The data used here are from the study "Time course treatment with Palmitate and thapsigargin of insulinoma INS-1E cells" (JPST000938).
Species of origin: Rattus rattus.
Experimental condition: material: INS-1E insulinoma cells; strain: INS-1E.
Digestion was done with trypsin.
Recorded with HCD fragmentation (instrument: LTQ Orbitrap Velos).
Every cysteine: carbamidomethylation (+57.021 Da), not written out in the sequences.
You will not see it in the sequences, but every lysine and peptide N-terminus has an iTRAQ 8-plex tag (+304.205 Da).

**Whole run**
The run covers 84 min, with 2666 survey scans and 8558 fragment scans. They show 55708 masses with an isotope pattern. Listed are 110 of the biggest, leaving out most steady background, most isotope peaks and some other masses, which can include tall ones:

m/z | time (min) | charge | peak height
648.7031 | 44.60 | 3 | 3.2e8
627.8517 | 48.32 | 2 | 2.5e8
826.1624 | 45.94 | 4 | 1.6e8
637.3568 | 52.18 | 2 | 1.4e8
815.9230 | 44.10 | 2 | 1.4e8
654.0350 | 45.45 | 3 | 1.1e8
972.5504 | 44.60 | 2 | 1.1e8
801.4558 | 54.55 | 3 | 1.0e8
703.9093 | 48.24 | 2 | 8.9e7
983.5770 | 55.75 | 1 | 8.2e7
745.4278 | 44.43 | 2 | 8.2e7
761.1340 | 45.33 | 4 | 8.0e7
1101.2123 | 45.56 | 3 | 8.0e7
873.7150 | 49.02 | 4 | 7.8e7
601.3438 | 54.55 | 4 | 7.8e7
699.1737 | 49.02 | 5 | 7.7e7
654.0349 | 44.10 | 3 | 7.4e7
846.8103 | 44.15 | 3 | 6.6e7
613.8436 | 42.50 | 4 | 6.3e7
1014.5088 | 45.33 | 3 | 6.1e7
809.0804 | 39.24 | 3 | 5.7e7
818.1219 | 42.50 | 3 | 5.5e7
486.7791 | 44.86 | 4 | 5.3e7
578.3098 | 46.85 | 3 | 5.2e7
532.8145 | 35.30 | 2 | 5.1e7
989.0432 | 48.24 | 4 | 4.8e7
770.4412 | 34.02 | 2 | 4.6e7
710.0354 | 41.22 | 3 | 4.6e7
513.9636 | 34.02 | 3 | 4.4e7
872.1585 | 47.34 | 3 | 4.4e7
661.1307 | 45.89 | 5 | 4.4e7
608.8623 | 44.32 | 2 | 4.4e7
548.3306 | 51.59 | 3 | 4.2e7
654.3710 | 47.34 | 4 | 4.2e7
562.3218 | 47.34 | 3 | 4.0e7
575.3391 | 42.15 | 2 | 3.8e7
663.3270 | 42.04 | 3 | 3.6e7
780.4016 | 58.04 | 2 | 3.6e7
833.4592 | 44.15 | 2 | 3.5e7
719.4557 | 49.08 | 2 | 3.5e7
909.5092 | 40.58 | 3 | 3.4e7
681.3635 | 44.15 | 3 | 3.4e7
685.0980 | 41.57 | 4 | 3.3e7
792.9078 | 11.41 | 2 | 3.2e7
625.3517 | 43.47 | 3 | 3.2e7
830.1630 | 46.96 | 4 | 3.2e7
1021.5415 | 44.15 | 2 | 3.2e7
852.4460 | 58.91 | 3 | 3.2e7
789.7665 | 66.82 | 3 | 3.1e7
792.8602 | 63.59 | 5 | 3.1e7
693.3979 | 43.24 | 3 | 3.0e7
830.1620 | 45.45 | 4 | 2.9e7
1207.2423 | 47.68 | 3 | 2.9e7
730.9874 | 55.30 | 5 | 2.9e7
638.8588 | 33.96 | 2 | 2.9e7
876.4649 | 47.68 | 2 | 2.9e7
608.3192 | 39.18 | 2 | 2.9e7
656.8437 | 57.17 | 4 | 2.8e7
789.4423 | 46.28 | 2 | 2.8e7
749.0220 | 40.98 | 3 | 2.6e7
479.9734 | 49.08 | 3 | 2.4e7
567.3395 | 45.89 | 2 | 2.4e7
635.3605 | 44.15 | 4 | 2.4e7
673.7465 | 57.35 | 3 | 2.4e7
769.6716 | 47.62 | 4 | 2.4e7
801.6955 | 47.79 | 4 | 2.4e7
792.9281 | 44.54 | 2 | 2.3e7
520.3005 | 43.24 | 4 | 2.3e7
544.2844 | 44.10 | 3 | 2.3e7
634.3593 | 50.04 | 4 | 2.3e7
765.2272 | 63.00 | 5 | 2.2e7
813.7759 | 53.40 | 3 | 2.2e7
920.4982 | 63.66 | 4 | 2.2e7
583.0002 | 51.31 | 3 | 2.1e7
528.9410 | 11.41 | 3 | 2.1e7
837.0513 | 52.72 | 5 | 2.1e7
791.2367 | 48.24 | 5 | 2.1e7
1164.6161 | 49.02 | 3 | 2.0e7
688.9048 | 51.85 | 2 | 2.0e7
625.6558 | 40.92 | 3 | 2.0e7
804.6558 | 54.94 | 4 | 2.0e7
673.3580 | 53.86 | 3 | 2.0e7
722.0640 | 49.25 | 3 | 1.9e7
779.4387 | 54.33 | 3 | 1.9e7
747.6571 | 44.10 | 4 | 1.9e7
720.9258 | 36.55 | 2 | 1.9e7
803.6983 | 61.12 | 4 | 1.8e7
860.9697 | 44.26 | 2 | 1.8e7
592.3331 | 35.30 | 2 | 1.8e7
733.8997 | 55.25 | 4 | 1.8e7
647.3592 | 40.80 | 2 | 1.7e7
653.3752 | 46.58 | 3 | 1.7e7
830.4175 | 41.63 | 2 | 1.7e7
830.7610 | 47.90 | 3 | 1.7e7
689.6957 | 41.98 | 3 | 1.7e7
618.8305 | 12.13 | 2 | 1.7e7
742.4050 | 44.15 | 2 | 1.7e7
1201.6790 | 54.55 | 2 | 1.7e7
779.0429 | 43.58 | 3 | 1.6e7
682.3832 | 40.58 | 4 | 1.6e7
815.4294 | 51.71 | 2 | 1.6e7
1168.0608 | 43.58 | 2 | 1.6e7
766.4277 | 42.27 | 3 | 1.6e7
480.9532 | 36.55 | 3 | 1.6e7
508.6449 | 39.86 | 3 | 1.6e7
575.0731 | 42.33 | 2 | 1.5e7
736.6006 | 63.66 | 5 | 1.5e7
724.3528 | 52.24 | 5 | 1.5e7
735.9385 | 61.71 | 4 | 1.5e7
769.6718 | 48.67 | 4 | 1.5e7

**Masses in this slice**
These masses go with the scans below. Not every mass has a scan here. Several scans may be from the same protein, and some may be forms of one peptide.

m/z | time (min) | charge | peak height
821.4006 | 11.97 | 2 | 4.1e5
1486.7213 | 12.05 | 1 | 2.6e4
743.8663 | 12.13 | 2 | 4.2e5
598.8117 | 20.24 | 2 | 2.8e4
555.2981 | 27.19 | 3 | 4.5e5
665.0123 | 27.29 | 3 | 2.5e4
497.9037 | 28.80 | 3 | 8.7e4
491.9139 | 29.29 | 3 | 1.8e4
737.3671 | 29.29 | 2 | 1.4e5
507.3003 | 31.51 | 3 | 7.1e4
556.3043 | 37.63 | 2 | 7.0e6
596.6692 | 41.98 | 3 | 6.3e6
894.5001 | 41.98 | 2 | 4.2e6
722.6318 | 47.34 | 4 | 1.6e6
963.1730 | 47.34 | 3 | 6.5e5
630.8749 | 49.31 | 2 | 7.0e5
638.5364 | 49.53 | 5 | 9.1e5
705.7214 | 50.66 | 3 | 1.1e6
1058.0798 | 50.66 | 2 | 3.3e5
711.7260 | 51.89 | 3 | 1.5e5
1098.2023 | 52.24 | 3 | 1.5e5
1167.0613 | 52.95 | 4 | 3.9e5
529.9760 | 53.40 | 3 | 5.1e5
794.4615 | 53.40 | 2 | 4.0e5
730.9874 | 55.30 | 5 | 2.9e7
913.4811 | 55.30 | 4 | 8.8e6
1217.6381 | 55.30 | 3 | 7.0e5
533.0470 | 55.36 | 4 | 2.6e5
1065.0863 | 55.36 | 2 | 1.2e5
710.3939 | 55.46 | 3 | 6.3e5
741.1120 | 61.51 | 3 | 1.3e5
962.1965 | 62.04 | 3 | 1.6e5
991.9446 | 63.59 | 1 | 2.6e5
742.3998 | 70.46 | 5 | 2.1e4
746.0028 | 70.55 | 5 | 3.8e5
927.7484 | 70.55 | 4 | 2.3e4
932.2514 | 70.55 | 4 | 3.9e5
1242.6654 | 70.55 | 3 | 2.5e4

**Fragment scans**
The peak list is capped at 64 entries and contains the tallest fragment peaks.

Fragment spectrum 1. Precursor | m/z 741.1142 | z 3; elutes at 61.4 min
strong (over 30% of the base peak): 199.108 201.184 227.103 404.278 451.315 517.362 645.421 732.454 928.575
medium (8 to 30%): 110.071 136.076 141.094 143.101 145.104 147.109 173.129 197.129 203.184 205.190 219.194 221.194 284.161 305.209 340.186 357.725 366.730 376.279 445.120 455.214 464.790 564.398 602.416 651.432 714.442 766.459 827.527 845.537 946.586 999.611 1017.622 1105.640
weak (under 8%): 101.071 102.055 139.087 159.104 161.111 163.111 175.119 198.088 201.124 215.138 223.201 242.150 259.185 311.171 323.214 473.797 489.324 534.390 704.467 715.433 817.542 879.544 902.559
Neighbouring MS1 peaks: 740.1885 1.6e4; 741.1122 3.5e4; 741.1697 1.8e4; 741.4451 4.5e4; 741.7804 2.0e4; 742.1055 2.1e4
Call: VLQSLTAVPELDSLK (confidence 99%)
Assigned peaks:
- b1, 404.278
- b3, 645.421
- b2, 517.362
- y1, 451.315
- internal PE, 227.103
- b4, 732.454
- internal PE-CO, 199.108
- b6-H2O, 928.575
- b4-H2O, 714.442
- y3, 651.432
- whole tag, 305.209
- b6, 946.586
- b7-H2O, 999.611
- internal PELD, 455.214
- b5, 845.537
- internal SL-CO, 173.129
- internal VP, 197.129
- y2, 564.398
- b7, 1017.622
- y4, 766.459
- internal PEL, 340.186
- b5-H2O, 827.527
- y7, 1105.640
- y5, 879.544
- internal LQ, 242.150
- b4-NH3, 715.433
- internal LT, 215.138
- E immonium, 102.055
- Q immonium, 101.071
- a5, 817.542
- internal SL, 201.124
- a4, 704.467

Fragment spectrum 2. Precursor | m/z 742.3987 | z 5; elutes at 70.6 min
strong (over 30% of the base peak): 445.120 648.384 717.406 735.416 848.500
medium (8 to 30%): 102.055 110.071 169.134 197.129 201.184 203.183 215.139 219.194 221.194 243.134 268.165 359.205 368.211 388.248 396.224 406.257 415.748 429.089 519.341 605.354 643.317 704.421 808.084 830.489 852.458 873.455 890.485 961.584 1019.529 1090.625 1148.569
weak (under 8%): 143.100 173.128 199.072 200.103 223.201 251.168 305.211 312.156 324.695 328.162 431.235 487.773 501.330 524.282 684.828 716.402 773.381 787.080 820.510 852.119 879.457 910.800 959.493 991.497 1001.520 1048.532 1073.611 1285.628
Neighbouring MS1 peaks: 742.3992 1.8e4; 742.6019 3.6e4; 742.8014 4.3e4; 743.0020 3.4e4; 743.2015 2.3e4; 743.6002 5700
Call: TIESILEPVAQQISHLVIM(+15.99)HEEGEVD(-18.01)GK (confidence 85%)
Assigned peaks:
- b4-H2O, 717.406
- b4, 735.416
- b5, 848.500
- b3, 648.384
- internal PV-CO, 169.134
- b5-H2O, 830.489
- b2, 519.341
- b1, 406.257
- y7, 1019.529
- y6, 890.485
- internal PV, 197.129
- internal IE, 243.134
- y3, 605.354
- b6, 961.584
- y21+++, 873.455
- H immonium, 110.071
- E immonium, 102.055
- y4, 704.421
- y8, 1148.569
- y9++, 643.317
- internal PVA, 268.165
- b7, 1090.625
- internal PVAQ, 396.224
- internal IE-CO, 215.139
- y19+++, 808.084
- internal PVAQQ, 524.282
- a5, 820.510
- b17-NH3++, 1073.611
- y15-CH4SO++, 959.493
- b2-H2O, 501.330
- y9, 1285.628
- internal AQQ, 328.162
- y7-H2O, 1001.520
- y11++, 773.381
- y15++, 991.497
- whole tag, 305.211
- internal AQ, 200.103
- y13++, 879.457

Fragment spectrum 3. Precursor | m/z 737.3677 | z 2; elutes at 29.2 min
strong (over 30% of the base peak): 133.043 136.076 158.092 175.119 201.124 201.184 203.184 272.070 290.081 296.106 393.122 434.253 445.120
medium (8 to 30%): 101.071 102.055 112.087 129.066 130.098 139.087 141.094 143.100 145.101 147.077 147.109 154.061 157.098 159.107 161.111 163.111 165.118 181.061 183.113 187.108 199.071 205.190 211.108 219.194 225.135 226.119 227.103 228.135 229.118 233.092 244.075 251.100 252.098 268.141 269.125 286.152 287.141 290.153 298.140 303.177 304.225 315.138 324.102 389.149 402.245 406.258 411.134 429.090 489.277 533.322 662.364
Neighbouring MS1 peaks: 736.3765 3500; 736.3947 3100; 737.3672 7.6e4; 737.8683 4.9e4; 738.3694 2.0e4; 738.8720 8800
Call: EVECYSVQR (confidence 99%)
Assigned peaks:
- y1, 175.119
- b1, 434.253
- Y immonium, 136.076
- C(cam) immonium, 133.043
- internal CYS-H2O, 393.122
- y1-NH3, 158.092
- y2-NH3, 286.152
- E immonium, 102.055
- internal CYS, 411.134
- b2, 533.322
- b3, 662.364
- R-NH3 immonium, 112.087
- Q immonium, 101.071
- internal VEC, 389.149
- y2, 303.177
- y4, 489.277
- a1, 406.258
- y3, 402.245

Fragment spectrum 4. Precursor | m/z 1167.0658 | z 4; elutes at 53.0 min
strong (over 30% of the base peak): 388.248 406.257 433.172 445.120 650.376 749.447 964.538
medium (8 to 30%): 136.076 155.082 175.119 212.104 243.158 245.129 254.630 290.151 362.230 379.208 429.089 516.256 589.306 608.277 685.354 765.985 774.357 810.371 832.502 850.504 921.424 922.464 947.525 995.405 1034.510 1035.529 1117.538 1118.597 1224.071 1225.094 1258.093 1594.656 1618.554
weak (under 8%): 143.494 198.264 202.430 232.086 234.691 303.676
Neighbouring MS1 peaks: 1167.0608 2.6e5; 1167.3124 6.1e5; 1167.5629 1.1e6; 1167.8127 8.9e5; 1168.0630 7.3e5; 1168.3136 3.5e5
Call: TPFVTNPGYDTENGIQLP(+15.99)GTSHQQPSVGQQMIFEEHGFR as its M+1 isotope (confidence 50%); alternatively TPFVTNP(+15.99)GYDTENGIQLPGTSHQQPSVGQQMIFEEHGFR as its M+1 isotope (confidence 25%); alternatively TPFVTNPGYDTENGIQLPGTSHQQPSVGQQM(+15.99)IFEEHGFR as its M+1 isotope (confidence 10%)
The site of the modification is ambiguous.
Assigned peaks, taking the likeliest candidate:
- b1, 406.257
- b6, 964.538
- internal PGYD, 433.172
- b3, 650.376
- b4, 749.447
- Y immonium, 136.076
- y7, 921.424
- internal PG, 155.082
- y6, 774.357
- y4, 516.256
- y3, 379.208
- b5, 850.504
- y8, 1034.510
- internal PF, 245.129
- b5-H2O, 832.502
- y1, 175.119
- b8, 1118.597
- b6-NH3, 947.525
- internal NP, 212.104
- y8 isotope, 1035.529

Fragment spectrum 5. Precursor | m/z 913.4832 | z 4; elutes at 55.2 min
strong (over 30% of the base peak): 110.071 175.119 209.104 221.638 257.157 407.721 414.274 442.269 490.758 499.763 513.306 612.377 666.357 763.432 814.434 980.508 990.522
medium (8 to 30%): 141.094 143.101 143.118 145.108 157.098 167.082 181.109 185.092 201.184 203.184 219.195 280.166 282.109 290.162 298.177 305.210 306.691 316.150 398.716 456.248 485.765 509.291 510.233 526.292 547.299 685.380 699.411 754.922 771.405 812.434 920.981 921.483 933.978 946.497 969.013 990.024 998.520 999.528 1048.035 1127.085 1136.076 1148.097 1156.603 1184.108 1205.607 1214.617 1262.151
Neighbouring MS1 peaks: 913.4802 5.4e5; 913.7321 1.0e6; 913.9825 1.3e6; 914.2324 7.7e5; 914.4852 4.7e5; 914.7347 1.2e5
Call: HAVSDPSILDSLDLNEDEREVLINNINRR (confidence 90%)
Assigned peaks:
- b5, 814.434
- b5++, 407.721
- b7-H2O++, 490.758
- y1, 175.119
- b1, 442.269
- b2, 513.306
- b7++, 499.763
- y12++, 763.432
- b3, 612.377
- b7-H2O, 980.508
- b2++, 257.157
- b1++, 221.638
- y16+++, 666.357
- H immonium, 110.071
- a1, 414.274
- y16-NH3++, 990.522
- internal PS, 185.092
- y19+++, 771.405
- y12-NH3++, 754.922
- y19-NH3++, 1148.097
- y24+++, 946.497
- b7, 998.520
- b5-H2O++, 398.716
- b6++, 456.248
- y12+++, 509.291
- internal PS-H2O, 167.082
- y20-NH3++, 1205.607
- b4, 699.411
- b3++, 306.691
- y17-NH3++, 1048.035
- b8-H2O++, 547.299
- internal PSI-H2O, 280.166
- y19++, 1156.603
- internal PS-CO, 157.098
- internal PSI, 298.177
- whole tag, 305.210
- y16-H2O++, 990.024
- internal PSILD, 526.292
- y13-NH3++, 812.434
- y15-NH3++, 933.978
- internal LDS, 316.150

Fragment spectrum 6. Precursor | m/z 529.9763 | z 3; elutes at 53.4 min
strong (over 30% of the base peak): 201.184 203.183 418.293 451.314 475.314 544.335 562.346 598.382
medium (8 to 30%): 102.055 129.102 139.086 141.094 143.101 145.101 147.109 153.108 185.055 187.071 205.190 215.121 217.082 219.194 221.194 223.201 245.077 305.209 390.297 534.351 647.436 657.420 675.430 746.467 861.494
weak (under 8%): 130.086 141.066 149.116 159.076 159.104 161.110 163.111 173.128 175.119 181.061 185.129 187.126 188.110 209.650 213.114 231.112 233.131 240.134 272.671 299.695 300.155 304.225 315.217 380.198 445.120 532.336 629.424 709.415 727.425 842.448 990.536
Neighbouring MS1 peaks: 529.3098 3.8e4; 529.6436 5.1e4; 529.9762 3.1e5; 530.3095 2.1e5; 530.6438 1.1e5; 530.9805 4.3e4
Call: LGSLADEFK (confidence 99%)
Assigned peaks:
- b3, 562.346
- y1, 451.314
- b3-H2O, 544.335
- b1, 418.293
- b2, 475.314
- y2, 598.382
- b4, 675.430
- b6, 861.494
- a3, 534.351
- whole tag, 305.209
- E immonium, 102.055
- b4-H2O, 657.420
- internal DE, 245.077
- a4, 647.436
- internal DE-CO, 217.082
- a1, 390.297
- internal AD, 187.071
- b5, 746.467
- b7, 990.536
- internal AD-CO, 159.076
- y2++, 299.695
- y3-H2O, 709.415
- internal LAD, 300.155
- y3, 727.425
- internal LA, 185.129
- y4, 842.448

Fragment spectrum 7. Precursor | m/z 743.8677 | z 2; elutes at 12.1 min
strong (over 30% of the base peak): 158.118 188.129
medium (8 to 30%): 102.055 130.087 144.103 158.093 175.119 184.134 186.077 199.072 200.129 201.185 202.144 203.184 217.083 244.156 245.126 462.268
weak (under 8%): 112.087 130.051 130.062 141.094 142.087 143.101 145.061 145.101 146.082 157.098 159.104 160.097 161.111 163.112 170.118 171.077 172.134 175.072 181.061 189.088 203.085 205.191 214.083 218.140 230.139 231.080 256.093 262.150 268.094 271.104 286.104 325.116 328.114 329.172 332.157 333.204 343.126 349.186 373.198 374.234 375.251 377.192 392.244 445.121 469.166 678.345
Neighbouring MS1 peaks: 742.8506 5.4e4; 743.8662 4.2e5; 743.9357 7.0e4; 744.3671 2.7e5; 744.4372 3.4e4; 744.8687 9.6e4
Call: SGSGSESELSSR (confidence 90%)
Assigned peaks:
- y1, 175.119
- y1-NH3, 158.093
- E immonium, 102.055
- y4, 462.268
- y2-NH3, 245.126
- R-NH3 immonium, 112.087
- y2, 262.150
- b1, 392.244
- y3-NH3, 332.157
- y3, 349.186
- y6, 678.345

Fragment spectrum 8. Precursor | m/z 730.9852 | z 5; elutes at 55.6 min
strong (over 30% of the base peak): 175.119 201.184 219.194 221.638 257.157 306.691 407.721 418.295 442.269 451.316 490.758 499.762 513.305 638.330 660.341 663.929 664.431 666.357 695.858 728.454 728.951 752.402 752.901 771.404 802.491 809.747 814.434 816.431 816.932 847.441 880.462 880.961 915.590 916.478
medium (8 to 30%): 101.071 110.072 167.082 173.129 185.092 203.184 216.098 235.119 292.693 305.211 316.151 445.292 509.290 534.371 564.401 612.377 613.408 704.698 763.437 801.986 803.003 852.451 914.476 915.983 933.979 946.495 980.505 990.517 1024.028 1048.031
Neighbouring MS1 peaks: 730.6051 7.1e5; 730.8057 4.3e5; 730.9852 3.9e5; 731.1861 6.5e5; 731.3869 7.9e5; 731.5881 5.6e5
Same neutral mass as scan 5, in a different charge state and at about the same time. Recurring here: scan 5's b5++, b7++, y1, y12++, y12+++, y16+++, y19+++ and y24+++.
Call: HAVSDPSILDSLDLNEDEREVLINNINRR (confidence 90%)
Assigned peaks:
- b5++, 407.721
- b1++, 221.638
- b2++, 257.157
- y20+++, 809.747
- y19+++, 771.404
- b5, 814.434
- y16+++, 666.357
- b7-H2O++, 490.758
- y1, 175.119
- b1, 442.269
- b2, 513.305
- b3++, 306.691
- b7++, 499.762
- b7-H2O, 980.505
- y17-NH3++, 1048.031
- internal PS, 185.092
- y16-NH3++, 990.517
- whole tag, 305.211
- y24+++, 946.495
- b3, 612.377
- y17+++, 704.698
- internal PS-H2O, 167.082
- y12++, 763.437
- H immonium, 110.072
- y12+++, 509.290
- y15-NH3++, 933.979
- internal LDS, 316.151

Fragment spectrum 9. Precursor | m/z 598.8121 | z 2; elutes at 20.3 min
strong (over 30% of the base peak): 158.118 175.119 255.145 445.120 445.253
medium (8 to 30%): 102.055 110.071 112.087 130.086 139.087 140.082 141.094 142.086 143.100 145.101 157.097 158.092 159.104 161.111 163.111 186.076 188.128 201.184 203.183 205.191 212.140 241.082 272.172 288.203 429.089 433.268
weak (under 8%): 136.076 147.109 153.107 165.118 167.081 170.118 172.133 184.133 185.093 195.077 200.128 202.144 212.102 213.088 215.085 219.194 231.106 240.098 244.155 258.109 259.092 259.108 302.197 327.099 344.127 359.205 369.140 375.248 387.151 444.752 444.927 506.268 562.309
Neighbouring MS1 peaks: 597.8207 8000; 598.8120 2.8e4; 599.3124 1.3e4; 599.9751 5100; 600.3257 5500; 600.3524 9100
Call: QEEFSPR (confidence 95%)
Assigned peaks:
- y1, 175.119
- y2-NH3, 255.145
- y1-NH3, 158.092
- E immonium, 102.055
- y2, 272.172
- R-NH3 immonium, 112.087
- b1, 433.268
- y4, 506.268
- b2, 562.309
- y3, 359.205

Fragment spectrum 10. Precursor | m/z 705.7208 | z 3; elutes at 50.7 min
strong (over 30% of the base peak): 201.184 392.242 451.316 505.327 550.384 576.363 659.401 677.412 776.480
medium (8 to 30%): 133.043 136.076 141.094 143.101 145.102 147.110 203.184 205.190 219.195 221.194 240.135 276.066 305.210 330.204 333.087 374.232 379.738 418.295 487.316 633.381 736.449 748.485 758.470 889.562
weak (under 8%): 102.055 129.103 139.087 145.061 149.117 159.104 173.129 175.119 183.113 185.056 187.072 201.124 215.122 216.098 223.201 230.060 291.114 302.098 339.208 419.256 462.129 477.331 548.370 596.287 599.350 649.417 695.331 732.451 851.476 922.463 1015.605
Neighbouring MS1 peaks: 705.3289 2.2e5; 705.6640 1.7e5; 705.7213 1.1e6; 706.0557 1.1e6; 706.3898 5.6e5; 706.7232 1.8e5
Call: SLATVLSGACDGEVK (confidence 99%)
Assigned peaks:
- b4-H2O, 659.401
- b4, 677.412
- y1, 451.316
- b3, 576.363
- b5, 776.480
- b2, 505.327
- y2, 550.384
- b1, 392.242
- b5-H2O, 758.470
- C(cam) immonium, 133.043
- internal CD, 276.066
- y4, 736.449
- internal CDG, 333.087
- b2-H2O, 487.316
- whole tag, 305.210
- b6, 889.562
- a5, 748.485
- internal SG, 145.061
- y5, 851.476
- a2, 477.331
- internal TV-H2O, 183.113
- internal TV, 201.124
- a3, 548.370
- internal SGA, 216.098
- internal TV-CO, 173.129
- internal CDGE, 462.129
- E immonium, 102.055
- a4, 649.417
- internal DGE, 302.098
- internal GE, 187.072
- b8-H2O, 1015.605

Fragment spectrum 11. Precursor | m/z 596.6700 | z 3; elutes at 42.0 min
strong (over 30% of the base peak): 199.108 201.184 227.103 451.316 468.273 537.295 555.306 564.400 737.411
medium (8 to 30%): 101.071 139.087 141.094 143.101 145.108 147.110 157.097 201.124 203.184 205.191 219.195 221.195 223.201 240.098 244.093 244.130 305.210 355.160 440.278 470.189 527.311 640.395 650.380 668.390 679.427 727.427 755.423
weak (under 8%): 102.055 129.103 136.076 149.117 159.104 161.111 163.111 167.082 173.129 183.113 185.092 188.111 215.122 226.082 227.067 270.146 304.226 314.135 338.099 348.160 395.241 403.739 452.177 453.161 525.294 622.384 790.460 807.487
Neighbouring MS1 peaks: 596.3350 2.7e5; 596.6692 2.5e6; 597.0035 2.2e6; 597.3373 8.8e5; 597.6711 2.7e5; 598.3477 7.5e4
Call: YSLSPEQDIK (confidence 99%)
Assigned peaks:
- y1, 451.316
- b1, 468.273
- b2, 555.306
- b2-H2O, 537.295
- internal PE, 227.103
- internal PE-CO, 199.108
- b4-H2O, 737.411
- y2, 564.400
- b4, 755.423
- a1, 440.278
- b3, 668.390
- internal PEQD, 470.189
- b3-H2O, 650.380
- whole tag, 305.210
- internal PEQ, 355.160
- a3, 640.395
- y3, 679.427
- a2, 527.311
- a4, 727.427
- internal SL, 201.124
- Q immonium, 101.071
- internal SP-CO, 157.097
- internal QD, 244.093
- y4-H2O++, 395.241
- y4-NH3, 790.460
- internal SP, 185.092
- internal SPE, 314.135
- y4, 807.487
- internal SL-CO, 173.129
- Y immonium, 136.076
- internal SP-H2O, 167.082
- E immonium, 102.055
- internal SL-H2O, 183.113

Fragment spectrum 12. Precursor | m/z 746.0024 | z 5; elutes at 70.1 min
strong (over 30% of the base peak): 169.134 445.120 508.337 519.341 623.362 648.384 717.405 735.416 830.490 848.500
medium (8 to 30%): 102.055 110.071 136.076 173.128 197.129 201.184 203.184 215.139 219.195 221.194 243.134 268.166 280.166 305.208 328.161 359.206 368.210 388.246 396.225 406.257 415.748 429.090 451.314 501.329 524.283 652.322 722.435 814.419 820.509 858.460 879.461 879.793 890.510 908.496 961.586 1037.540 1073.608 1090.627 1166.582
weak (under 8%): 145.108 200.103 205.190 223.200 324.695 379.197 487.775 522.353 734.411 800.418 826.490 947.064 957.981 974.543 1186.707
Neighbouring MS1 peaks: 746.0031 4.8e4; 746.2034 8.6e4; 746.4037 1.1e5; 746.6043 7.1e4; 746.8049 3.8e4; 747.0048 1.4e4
Against scan 2, the neutral mass is about 18.02 Da heavier. Recurring here: scan 2's b1, b2, b3, b4, b5, b6 and b7. Shifted by that mass: scan 2's y3 to 623.362, y4 to 722.435, y6 to 908.496, y7 to 1037.540, y8 to 1166.582.
Call: TIESILEPVAQQISHLVIM(+15.99)HEEGEVDGK (confidence 99%)
Assigned peaks:
- b4-H2O, 717.405
- b4, 735.416
- b5, 848.500
- y2, 508.337
- b3, 648.384
- y3, 623.362
- internal PV-CO, 169.134
- b5-H2O, 830.490
- b2, 519.341
- b1, 406.257
- y21+++ isotope, 879.793
- H immonium, 110.071
- y6, 908.496
- y1, 451.314
- b6, 961.586
- b7, 1090.627
- internal IE, 243.134
- y7, 1037.540
- internal PV, 197.129
- y4, 722.435
- E immonium, 102.055
- y21+++, 879.461
- internal PVA, 268.166
- internal IE-CO, 215.139
- y9++, 652.322
- b17-NH3++, 1073.608
- internal PVAQ, 396.225
- internal PVAQQ, 524.283
- a5, 820.509
- whole tag, 305.208
- y8, 1166.582
- b2-H2O, 501.329
- internal AQQ, 328.161
- internal AQ, 200.103

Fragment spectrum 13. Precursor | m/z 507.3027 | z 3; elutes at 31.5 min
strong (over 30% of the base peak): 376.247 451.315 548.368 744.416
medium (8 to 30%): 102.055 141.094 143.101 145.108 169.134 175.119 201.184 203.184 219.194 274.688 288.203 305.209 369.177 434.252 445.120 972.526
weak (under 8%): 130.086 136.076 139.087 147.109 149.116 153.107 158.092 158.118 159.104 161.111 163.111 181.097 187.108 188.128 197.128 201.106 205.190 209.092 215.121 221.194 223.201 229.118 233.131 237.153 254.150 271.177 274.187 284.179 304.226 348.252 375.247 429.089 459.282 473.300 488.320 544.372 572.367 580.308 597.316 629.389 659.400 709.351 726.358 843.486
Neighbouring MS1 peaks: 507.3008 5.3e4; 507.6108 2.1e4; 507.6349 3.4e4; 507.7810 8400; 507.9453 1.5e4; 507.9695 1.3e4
Call: APVGDVEPK (confidence 99%)
Assigned peaks:
- b1, 376.247
- y2, 548.368
- y1, 451.315
- b5, 744.416
- y2++, 274.688
- internal PVGD, 369.177
- E immonium, 102.055
- b7, 972.526
- whole tag, 305.209
- internal PV-CO, 169.134
- internal PV, 197.128
- a1, 348.252
- b3, 572.367
- b6, 843.486
- y3-H2O, 659.400
- internal VE, 229.118
- internal PVG, 254.150
- b4, 629.389
- b2, 473.300
- a3, 544.372

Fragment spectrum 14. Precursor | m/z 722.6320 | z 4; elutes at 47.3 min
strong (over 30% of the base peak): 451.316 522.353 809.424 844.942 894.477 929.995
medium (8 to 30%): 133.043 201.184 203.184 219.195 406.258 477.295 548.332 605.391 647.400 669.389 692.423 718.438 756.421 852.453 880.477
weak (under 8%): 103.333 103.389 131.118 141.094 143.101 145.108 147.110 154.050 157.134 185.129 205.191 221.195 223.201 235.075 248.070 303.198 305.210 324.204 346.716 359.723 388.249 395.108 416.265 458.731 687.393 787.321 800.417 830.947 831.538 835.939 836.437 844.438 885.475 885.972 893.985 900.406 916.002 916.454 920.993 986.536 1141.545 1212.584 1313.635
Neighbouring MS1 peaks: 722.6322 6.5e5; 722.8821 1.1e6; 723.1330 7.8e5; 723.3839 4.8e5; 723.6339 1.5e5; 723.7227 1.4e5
Call: TAAVALQEEREDAVALCSM(+15.99)AK (confidence 99%)
Assigned peaks:
- b13++, 844.942
- b15++, 929.995
- b12++, 809.424
- b14++, 894.477
- y2, 522.353
- y1, 451.316
- b3, 548.332
- C(cam) immonium, 133.043
- b4, 647.400
- y4, 756.421
- y4-CH4SO, 692.423
- b5, 718.438
- y3, 669.389
- b2, 477.295
- y3-CH4SO, 605.391
- y5-CH4SO, 852.453
- b1, 406.258
- y5, 916.454
- whole tag, 305.210
- internal AL-CO, 157.134
- b16++, 986.536
- b15-H2O++, 920.993
- b14-NH3++, 885.972
- b13-NH3++, 836.437
- y5++, 458.731
- internal SM(+15.99), 235.075
- b12-H2O++, 800.417
- b14-H2O++, 885.475
- b10++, 687.393
- internal CSM(+15.99), 395.108
- y12++, 835.939
- internal AL, 185.129
- internal CS, 248.070

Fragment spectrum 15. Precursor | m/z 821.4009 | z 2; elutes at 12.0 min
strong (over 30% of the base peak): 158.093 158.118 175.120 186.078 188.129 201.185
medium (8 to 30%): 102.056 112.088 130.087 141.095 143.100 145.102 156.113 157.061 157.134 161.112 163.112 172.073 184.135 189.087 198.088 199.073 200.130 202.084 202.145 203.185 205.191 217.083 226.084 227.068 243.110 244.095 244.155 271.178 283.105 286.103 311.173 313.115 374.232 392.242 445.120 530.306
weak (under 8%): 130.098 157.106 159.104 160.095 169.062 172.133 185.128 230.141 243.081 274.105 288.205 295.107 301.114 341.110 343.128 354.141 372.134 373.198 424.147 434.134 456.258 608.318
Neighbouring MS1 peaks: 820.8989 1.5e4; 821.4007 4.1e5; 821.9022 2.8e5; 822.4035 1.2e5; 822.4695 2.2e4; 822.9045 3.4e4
Call: unknown

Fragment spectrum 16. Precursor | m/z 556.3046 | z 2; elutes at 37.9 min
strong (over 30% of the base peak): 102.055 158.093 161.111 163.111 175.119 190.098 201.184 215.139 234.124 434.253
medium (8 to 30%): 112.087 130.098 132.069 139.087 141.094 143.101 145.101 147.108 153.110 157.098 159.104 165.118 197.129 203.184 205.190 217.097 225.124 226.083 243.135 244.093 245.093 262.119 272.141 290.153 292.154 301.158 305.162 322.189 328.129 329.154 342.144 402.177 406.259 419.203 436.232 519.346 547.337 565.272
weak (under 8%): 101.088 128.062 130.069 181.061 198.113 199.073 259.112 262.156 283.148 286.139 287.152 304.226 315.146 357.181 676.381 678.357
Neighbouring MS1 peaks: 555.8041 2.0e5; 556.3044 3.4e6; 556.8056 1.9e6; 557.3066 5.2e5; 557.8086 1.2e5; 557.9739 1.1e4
Call: unidentified

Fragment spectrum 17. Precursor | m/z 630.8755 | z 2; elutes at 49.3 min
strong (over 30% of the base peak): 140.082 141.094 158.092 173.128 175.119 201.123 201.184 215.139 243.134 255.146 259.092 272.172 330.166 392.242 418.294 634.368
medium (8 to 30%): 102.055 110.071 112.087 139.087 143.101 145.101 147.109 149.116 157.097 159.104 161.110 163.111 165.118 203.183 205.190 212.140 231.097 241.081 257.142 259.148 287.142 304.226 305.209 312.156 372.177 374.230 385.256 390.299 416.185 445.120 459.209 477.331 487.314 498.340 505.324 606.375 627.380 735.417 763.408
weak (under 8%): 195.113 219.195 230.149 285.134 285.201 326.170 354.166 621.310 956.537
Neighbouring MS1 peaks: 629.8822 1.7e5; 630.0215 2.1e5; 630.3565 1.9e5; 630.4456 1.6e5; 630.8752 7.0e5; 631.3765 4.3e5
Call: SLEEIIPR (confidence 99%)
Assigned peaks:
- y1, 175.119
- y2-NH3, 255.146
- y2, 272.172
- y1-NH3, 158.092
- b3, 634.368
- b1, 392.242
- internal LEE, 372.177
- E immonium, 102.055
- whole tag, 305.209
- y4, 498.340
- R-NH3 immonium, 112.087
- b4, 763.408
- b2, 505.324
- b2-H2O, 487.314
- a2, 477.331
- a3, 606.375
- y3, 385.256
- a4, 735.417
- y5, 627.380
- internal LEE-H2O, 354.166

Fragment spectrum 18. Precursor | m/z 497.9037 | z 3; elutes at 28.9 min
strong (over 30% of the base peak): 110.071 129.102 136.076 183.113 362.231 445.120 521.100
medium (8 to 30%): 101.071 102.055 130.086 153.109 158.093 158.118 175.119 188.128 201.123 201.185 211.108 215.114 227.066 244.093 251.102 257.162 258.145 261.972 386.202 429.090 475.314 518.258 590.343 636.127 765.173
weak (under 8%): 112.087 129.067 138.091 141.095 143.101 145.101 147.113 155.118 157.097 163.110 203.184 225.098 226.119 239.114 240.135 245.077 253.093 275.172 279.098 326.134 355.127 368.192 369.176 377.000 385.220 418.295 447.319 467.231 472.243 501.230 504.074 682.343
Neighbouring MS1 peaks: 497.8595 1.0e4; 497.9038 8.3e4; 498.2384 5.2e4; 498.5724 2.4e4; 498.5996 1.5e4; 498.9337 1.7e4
Call: not identified

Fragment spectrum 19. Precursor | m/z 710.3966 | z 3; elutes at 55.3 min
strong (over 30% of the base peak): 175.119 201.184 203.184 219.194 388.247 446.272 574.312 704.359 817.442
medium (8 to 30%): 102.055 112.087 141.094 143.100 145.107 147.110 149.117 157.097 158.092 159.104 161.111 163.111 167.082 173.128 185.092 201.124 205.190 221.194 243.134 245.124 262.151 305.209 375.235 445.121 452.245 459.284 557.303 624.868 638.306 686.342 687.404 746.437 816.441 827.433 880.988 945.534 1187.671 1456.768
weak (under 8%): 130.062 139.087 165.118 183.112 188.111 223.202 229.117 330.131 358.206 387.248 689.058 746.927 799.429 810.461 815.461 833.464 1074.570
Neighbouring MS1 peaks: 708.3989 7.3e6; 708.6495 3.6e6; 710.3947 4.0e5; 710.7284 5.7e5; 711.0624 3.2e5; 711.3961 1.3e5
Call: M(+15.99)ADLEKLEEALSR (confidence 99%)
Assigned peaks:
- y1, 175.119
- b3-CH4SO, 574.312
- y4, 446.272
- y7, 817.442
- y6, 704.359
- b1, 452.245
- b5-CH4SO, 816.441
- y2, 262.151
- y2-NH3, 245.124
- y1-NH3, 158.092
- whole tag, 305.209
- R-NH3 immonium, 112.087
- y10++, 746.437
- y6-H2O, 686.342
- y5-H2O, 557.303
- y3, 375.235
- E immonium, 102.055
- b4-CH4SO, 687.404
- b2-CH4SO, 459.284
- y7-H2O, 799.429
- precursor-CH4SO+++, 689.058
- y10++ isotope, 746.927
- internal EEA, 330.131
- y3-NH3, 358.206

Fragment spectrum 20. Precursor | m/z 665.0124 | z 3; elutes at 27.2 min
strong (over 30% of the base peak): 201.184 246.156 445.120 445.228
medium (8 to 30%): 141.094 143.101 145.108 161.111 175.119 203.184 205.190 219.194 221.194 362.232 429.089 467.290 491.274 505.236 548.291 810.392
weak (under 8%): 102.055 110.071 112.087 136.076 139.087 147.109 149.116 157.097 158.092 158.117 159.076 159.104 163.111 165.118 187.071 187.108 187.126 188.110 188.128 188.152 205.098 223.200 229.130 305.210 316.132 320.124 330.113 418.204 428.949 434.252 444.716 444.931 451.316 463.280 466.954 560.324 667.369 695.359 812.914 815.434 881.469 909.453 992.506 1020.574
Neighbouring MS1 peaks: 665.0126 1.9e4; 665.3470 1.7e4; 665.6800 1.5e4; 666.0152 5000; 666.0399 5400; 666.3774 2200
Call: GEGFDVM(+15.99)KSGDAR (confidence 98%)
Assigned peaks:
- y2, 246.156
- y1, 175.119
- b5, 810.392
- b1, 362.232
- b3, 548.291
- b2, 491.274
- y5, 505.236
- y1-NH3, 158.092
- y2-NH3, 229.130
- a4, 667.369
- whole tag, 305.210
- b4, 695.359
- a6, 881.469
- a2, 463.280
- y4, 418.204
- b6, 909.453
- internal GFD, 320.124
- y7-CH4SO, 1020.574
- b7-CH4SO, 992.506
- R-NH3 immonium, 112.087
- E immonium, 102.055

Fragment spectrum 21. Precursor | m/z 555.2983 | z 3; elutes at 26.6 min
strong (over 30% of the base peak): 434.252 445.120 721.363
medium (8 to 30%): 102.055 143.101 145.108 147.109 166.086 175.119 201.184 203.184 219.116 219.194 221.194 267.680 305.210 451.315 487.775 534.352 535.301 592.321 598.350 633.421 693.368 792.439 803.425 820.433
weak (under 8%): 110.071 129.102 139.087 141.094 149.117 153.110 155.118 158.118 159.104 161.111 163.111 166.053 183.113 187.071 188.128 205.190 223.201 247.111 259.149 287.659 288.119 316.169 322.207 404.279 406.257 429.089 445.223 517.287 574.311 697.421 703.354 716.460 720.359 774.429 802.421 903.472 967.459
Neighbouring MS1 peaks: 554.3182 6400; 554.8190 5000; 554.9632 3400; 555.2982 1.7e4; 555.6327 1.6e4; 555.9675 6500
Call: ETGEVM(+15.99)VM(+15.99)K (confidence 99%)
Assigned peaks:
- b4, 721.363
- b1, 434.252
- y1, 451.315
- b5, 820.433
- y2-CH4SO, 534.352
- a4, 693.368
- b3, 592.321
- b2, 535.301
- y3-CH4SO, 633.421
- whole tag, 305.210
- y2, 598.350
- E immonium, 102.055
- a5, 792.439
- b3-H2O, 574.311
- b6-CH4SO, 903.472
- b2-H2O, 517.287
- b6, 967.459
- y3, 697.421
- b5-H2O, 802.421
- a1, 406.257
- b4-H2O, 703.354
- internal TGE, 288.119

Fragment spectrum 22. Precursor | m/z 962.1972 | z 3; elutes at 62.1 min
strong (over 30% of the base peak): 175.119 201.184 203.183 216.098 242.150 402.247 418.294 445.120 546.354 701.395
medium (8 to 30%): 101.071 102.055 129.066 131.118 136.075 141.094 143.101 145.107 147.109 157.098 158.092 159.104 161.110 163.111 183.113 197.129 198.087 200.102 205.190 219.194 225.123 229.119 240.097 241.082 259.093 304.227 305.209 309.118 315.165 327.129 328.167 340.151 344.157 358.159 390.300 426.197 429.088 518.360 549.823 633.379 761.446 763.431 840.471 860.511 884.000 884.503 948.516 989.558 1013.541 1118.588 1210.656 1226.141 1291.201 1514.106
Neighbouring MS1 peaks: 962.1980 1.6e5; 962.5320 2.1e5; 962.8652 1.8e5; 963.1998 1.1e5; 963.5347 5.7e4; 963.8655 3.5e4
Call: LQSQVEELQAQVEQLRGLEQVR (confidence 99%)
Assigned peaks:
- b1, 418.294
- y1, 175.119
- y6, 701.395
- b2, 546.354
- y3, 402.247
- Q immonium, 101.071
- b4, 761.446
- whole tag, 305.209
- a1, 390.300
- b5, 860.511
- b7, 1118.588
- y1-NH3, 158.092
- internal VEE, 358.159
- y15++ isotope, 884.503
- b6, 989.558
- y9++, 549.823
- internal QAQ, 328.167
- E immonium, 102.055
- b3, 633.379
- y10-NH3, 1210.656
- y7-NH3, 840.471
- internal SQV, 315.165
- y16++, 948.516
- y15++, 884.000
- internal QSQ, 344.157
- y13++, 763.431
- internal VEE-H2O, 340.151
- a2, 518.360

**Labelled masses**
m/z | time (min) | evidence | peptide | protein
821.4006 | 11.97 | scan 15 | no label | -
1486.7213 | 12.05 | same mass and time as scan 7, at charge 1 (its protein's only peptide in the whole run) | SGSGSESELSSR | Dvl2 (rests on one peptide)
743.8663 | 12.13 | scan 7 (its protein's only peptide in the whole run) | SGSGSESELSSR | Dvl2 (rests on one peptide)
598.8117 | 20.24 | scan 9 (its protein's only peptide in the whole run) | QEEFSPR | Ncor1 (rests on one peptide)
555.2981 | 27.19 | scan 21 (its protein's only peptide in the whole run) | ETGEVM(+15.99)VM(+15.99)K | Limk1 (rests on one peptide)
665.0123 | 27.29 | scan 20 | GEGFDVM(+15.99)KSGDAR | Drg2
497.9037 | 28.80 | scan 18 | no label | -
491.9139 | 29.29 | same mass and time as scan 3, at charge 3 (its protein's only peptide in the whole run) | EVECYSVQR | Kbtbd7 (rests on one peptide)
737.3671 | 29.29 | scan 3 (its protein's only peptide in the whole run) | EVECYSVQR | Kbtbd7 (rests on one peptide)
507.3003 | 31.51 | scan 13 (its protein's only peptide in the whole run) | APVGDVEPK | Pclo (rests on one peptide)
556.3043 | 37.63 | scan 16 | no label | -
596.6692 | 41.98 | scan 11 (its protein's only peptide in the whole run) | YSLSPEQDIK | Acot9 (rests on one peptide)
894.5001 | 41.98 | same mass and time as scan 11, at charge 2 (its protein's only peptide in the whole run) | YSLSPEQDIK | Acot9 (rests on one peptide)
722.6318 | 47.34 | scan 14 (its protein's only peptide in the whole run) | TAAVALQEEREDAVALCSM(+15.99)AK | Acad8 (rests on one peptide)
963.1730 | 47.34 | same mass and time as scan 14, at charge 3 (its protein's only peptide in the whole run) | TAAVALQEEREDAVALCSM(+15.99)AK | Acad8 (rests on one peptide)
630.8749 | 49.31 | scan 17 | SLEEIIPR | Utrn
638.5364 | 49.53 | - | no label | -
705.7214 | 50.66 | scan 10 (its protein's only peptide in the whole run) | SLATVLSGACDGEVK | Dcaf13 (rests on one peptide)
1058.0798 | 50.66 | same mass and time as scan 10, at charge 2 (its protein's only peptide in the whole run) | SLATVLSGACDGEVK | Dcaf13 (rests on one peptide)
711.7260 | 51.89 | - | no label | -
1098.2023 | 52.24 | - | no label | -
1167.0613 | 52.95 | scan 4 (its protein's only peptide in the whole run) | TPFVTNPGYDTENGIQLP(+15.99)GTSHQQPSVGQQMIFEEHGFR as its M+1 isotope (only a guess) | Fn1, if the peptide is right (rests on one peptide)
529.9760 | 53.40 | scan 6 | LGSLADEFK | G22p1
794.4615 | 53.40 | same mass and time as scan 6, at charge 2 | LGSLADEFK | G22p1
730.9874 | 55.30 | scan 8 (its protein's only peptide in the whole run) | HAVSDPSILDSLDLNEDEREVLINNINRR | Eif2s1 (rests on one peptide)
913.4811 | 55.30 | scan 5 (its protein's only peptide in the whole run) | HAVSDPSILDSLDLNEDEREVLINNINRR | Eif2s1 (rests on one peptide)
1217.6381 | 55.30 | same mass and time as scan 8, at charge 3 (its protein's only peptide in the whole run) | HAVSDPSILDSLDLNEDEREVLINNINRR | Eif2s1 (rests on one peptide)
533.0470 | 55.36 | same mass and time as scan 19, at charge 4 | M(+15.99)ADLEKLEEALSR | Luzp1
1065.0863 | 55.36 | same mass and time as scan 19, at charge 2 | M(+15.99)ADLEKLEEALSR | Luzp1
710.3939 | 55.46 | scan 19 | M(+15.99)ADLEKLEEALSR | Luzp1
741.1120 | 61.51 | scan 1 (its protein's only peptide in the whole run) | VLQSLTAVPELDSLK | Mocs3 (rests on one peptide)
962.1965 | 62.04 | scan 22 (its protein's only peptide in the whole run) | LQSQVEELQAQVEQLRGLEQVR | Cdr2l (rests on one peptide)
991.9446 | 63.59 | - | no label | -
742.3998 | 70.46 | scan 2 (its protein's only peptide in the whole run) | TIESILEPVAQQISHLVIM(+15.99)HEEGEVD(-18.01)GK | Vcl (rests on one peptide)
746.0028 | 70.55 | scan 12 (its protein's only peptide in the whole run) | TIESILEPVAQQISHLVIM(+15.99)HEEGEVDGK | Vcl (rests on one peptide)
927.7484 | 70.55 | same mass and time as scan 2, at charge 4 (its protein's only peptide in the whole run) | TIESILEPVAQQISHLVIM(+15.99)HEEGEVD(-18.01)GK | Vcl (rests on one peptide)
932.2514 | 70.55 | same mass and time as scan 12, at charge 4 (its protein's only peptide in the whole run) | TIESILEPVAQQISHLVIM(+15.99)HEEGEVDGK | Vcl (rests on one peptide)
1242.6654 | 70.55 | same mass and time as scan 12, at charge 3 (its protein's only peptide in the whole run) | TIESILEPVAQQISHLVIM(+15.99)HEEGEVDGK | Vcl (rests on one peptide)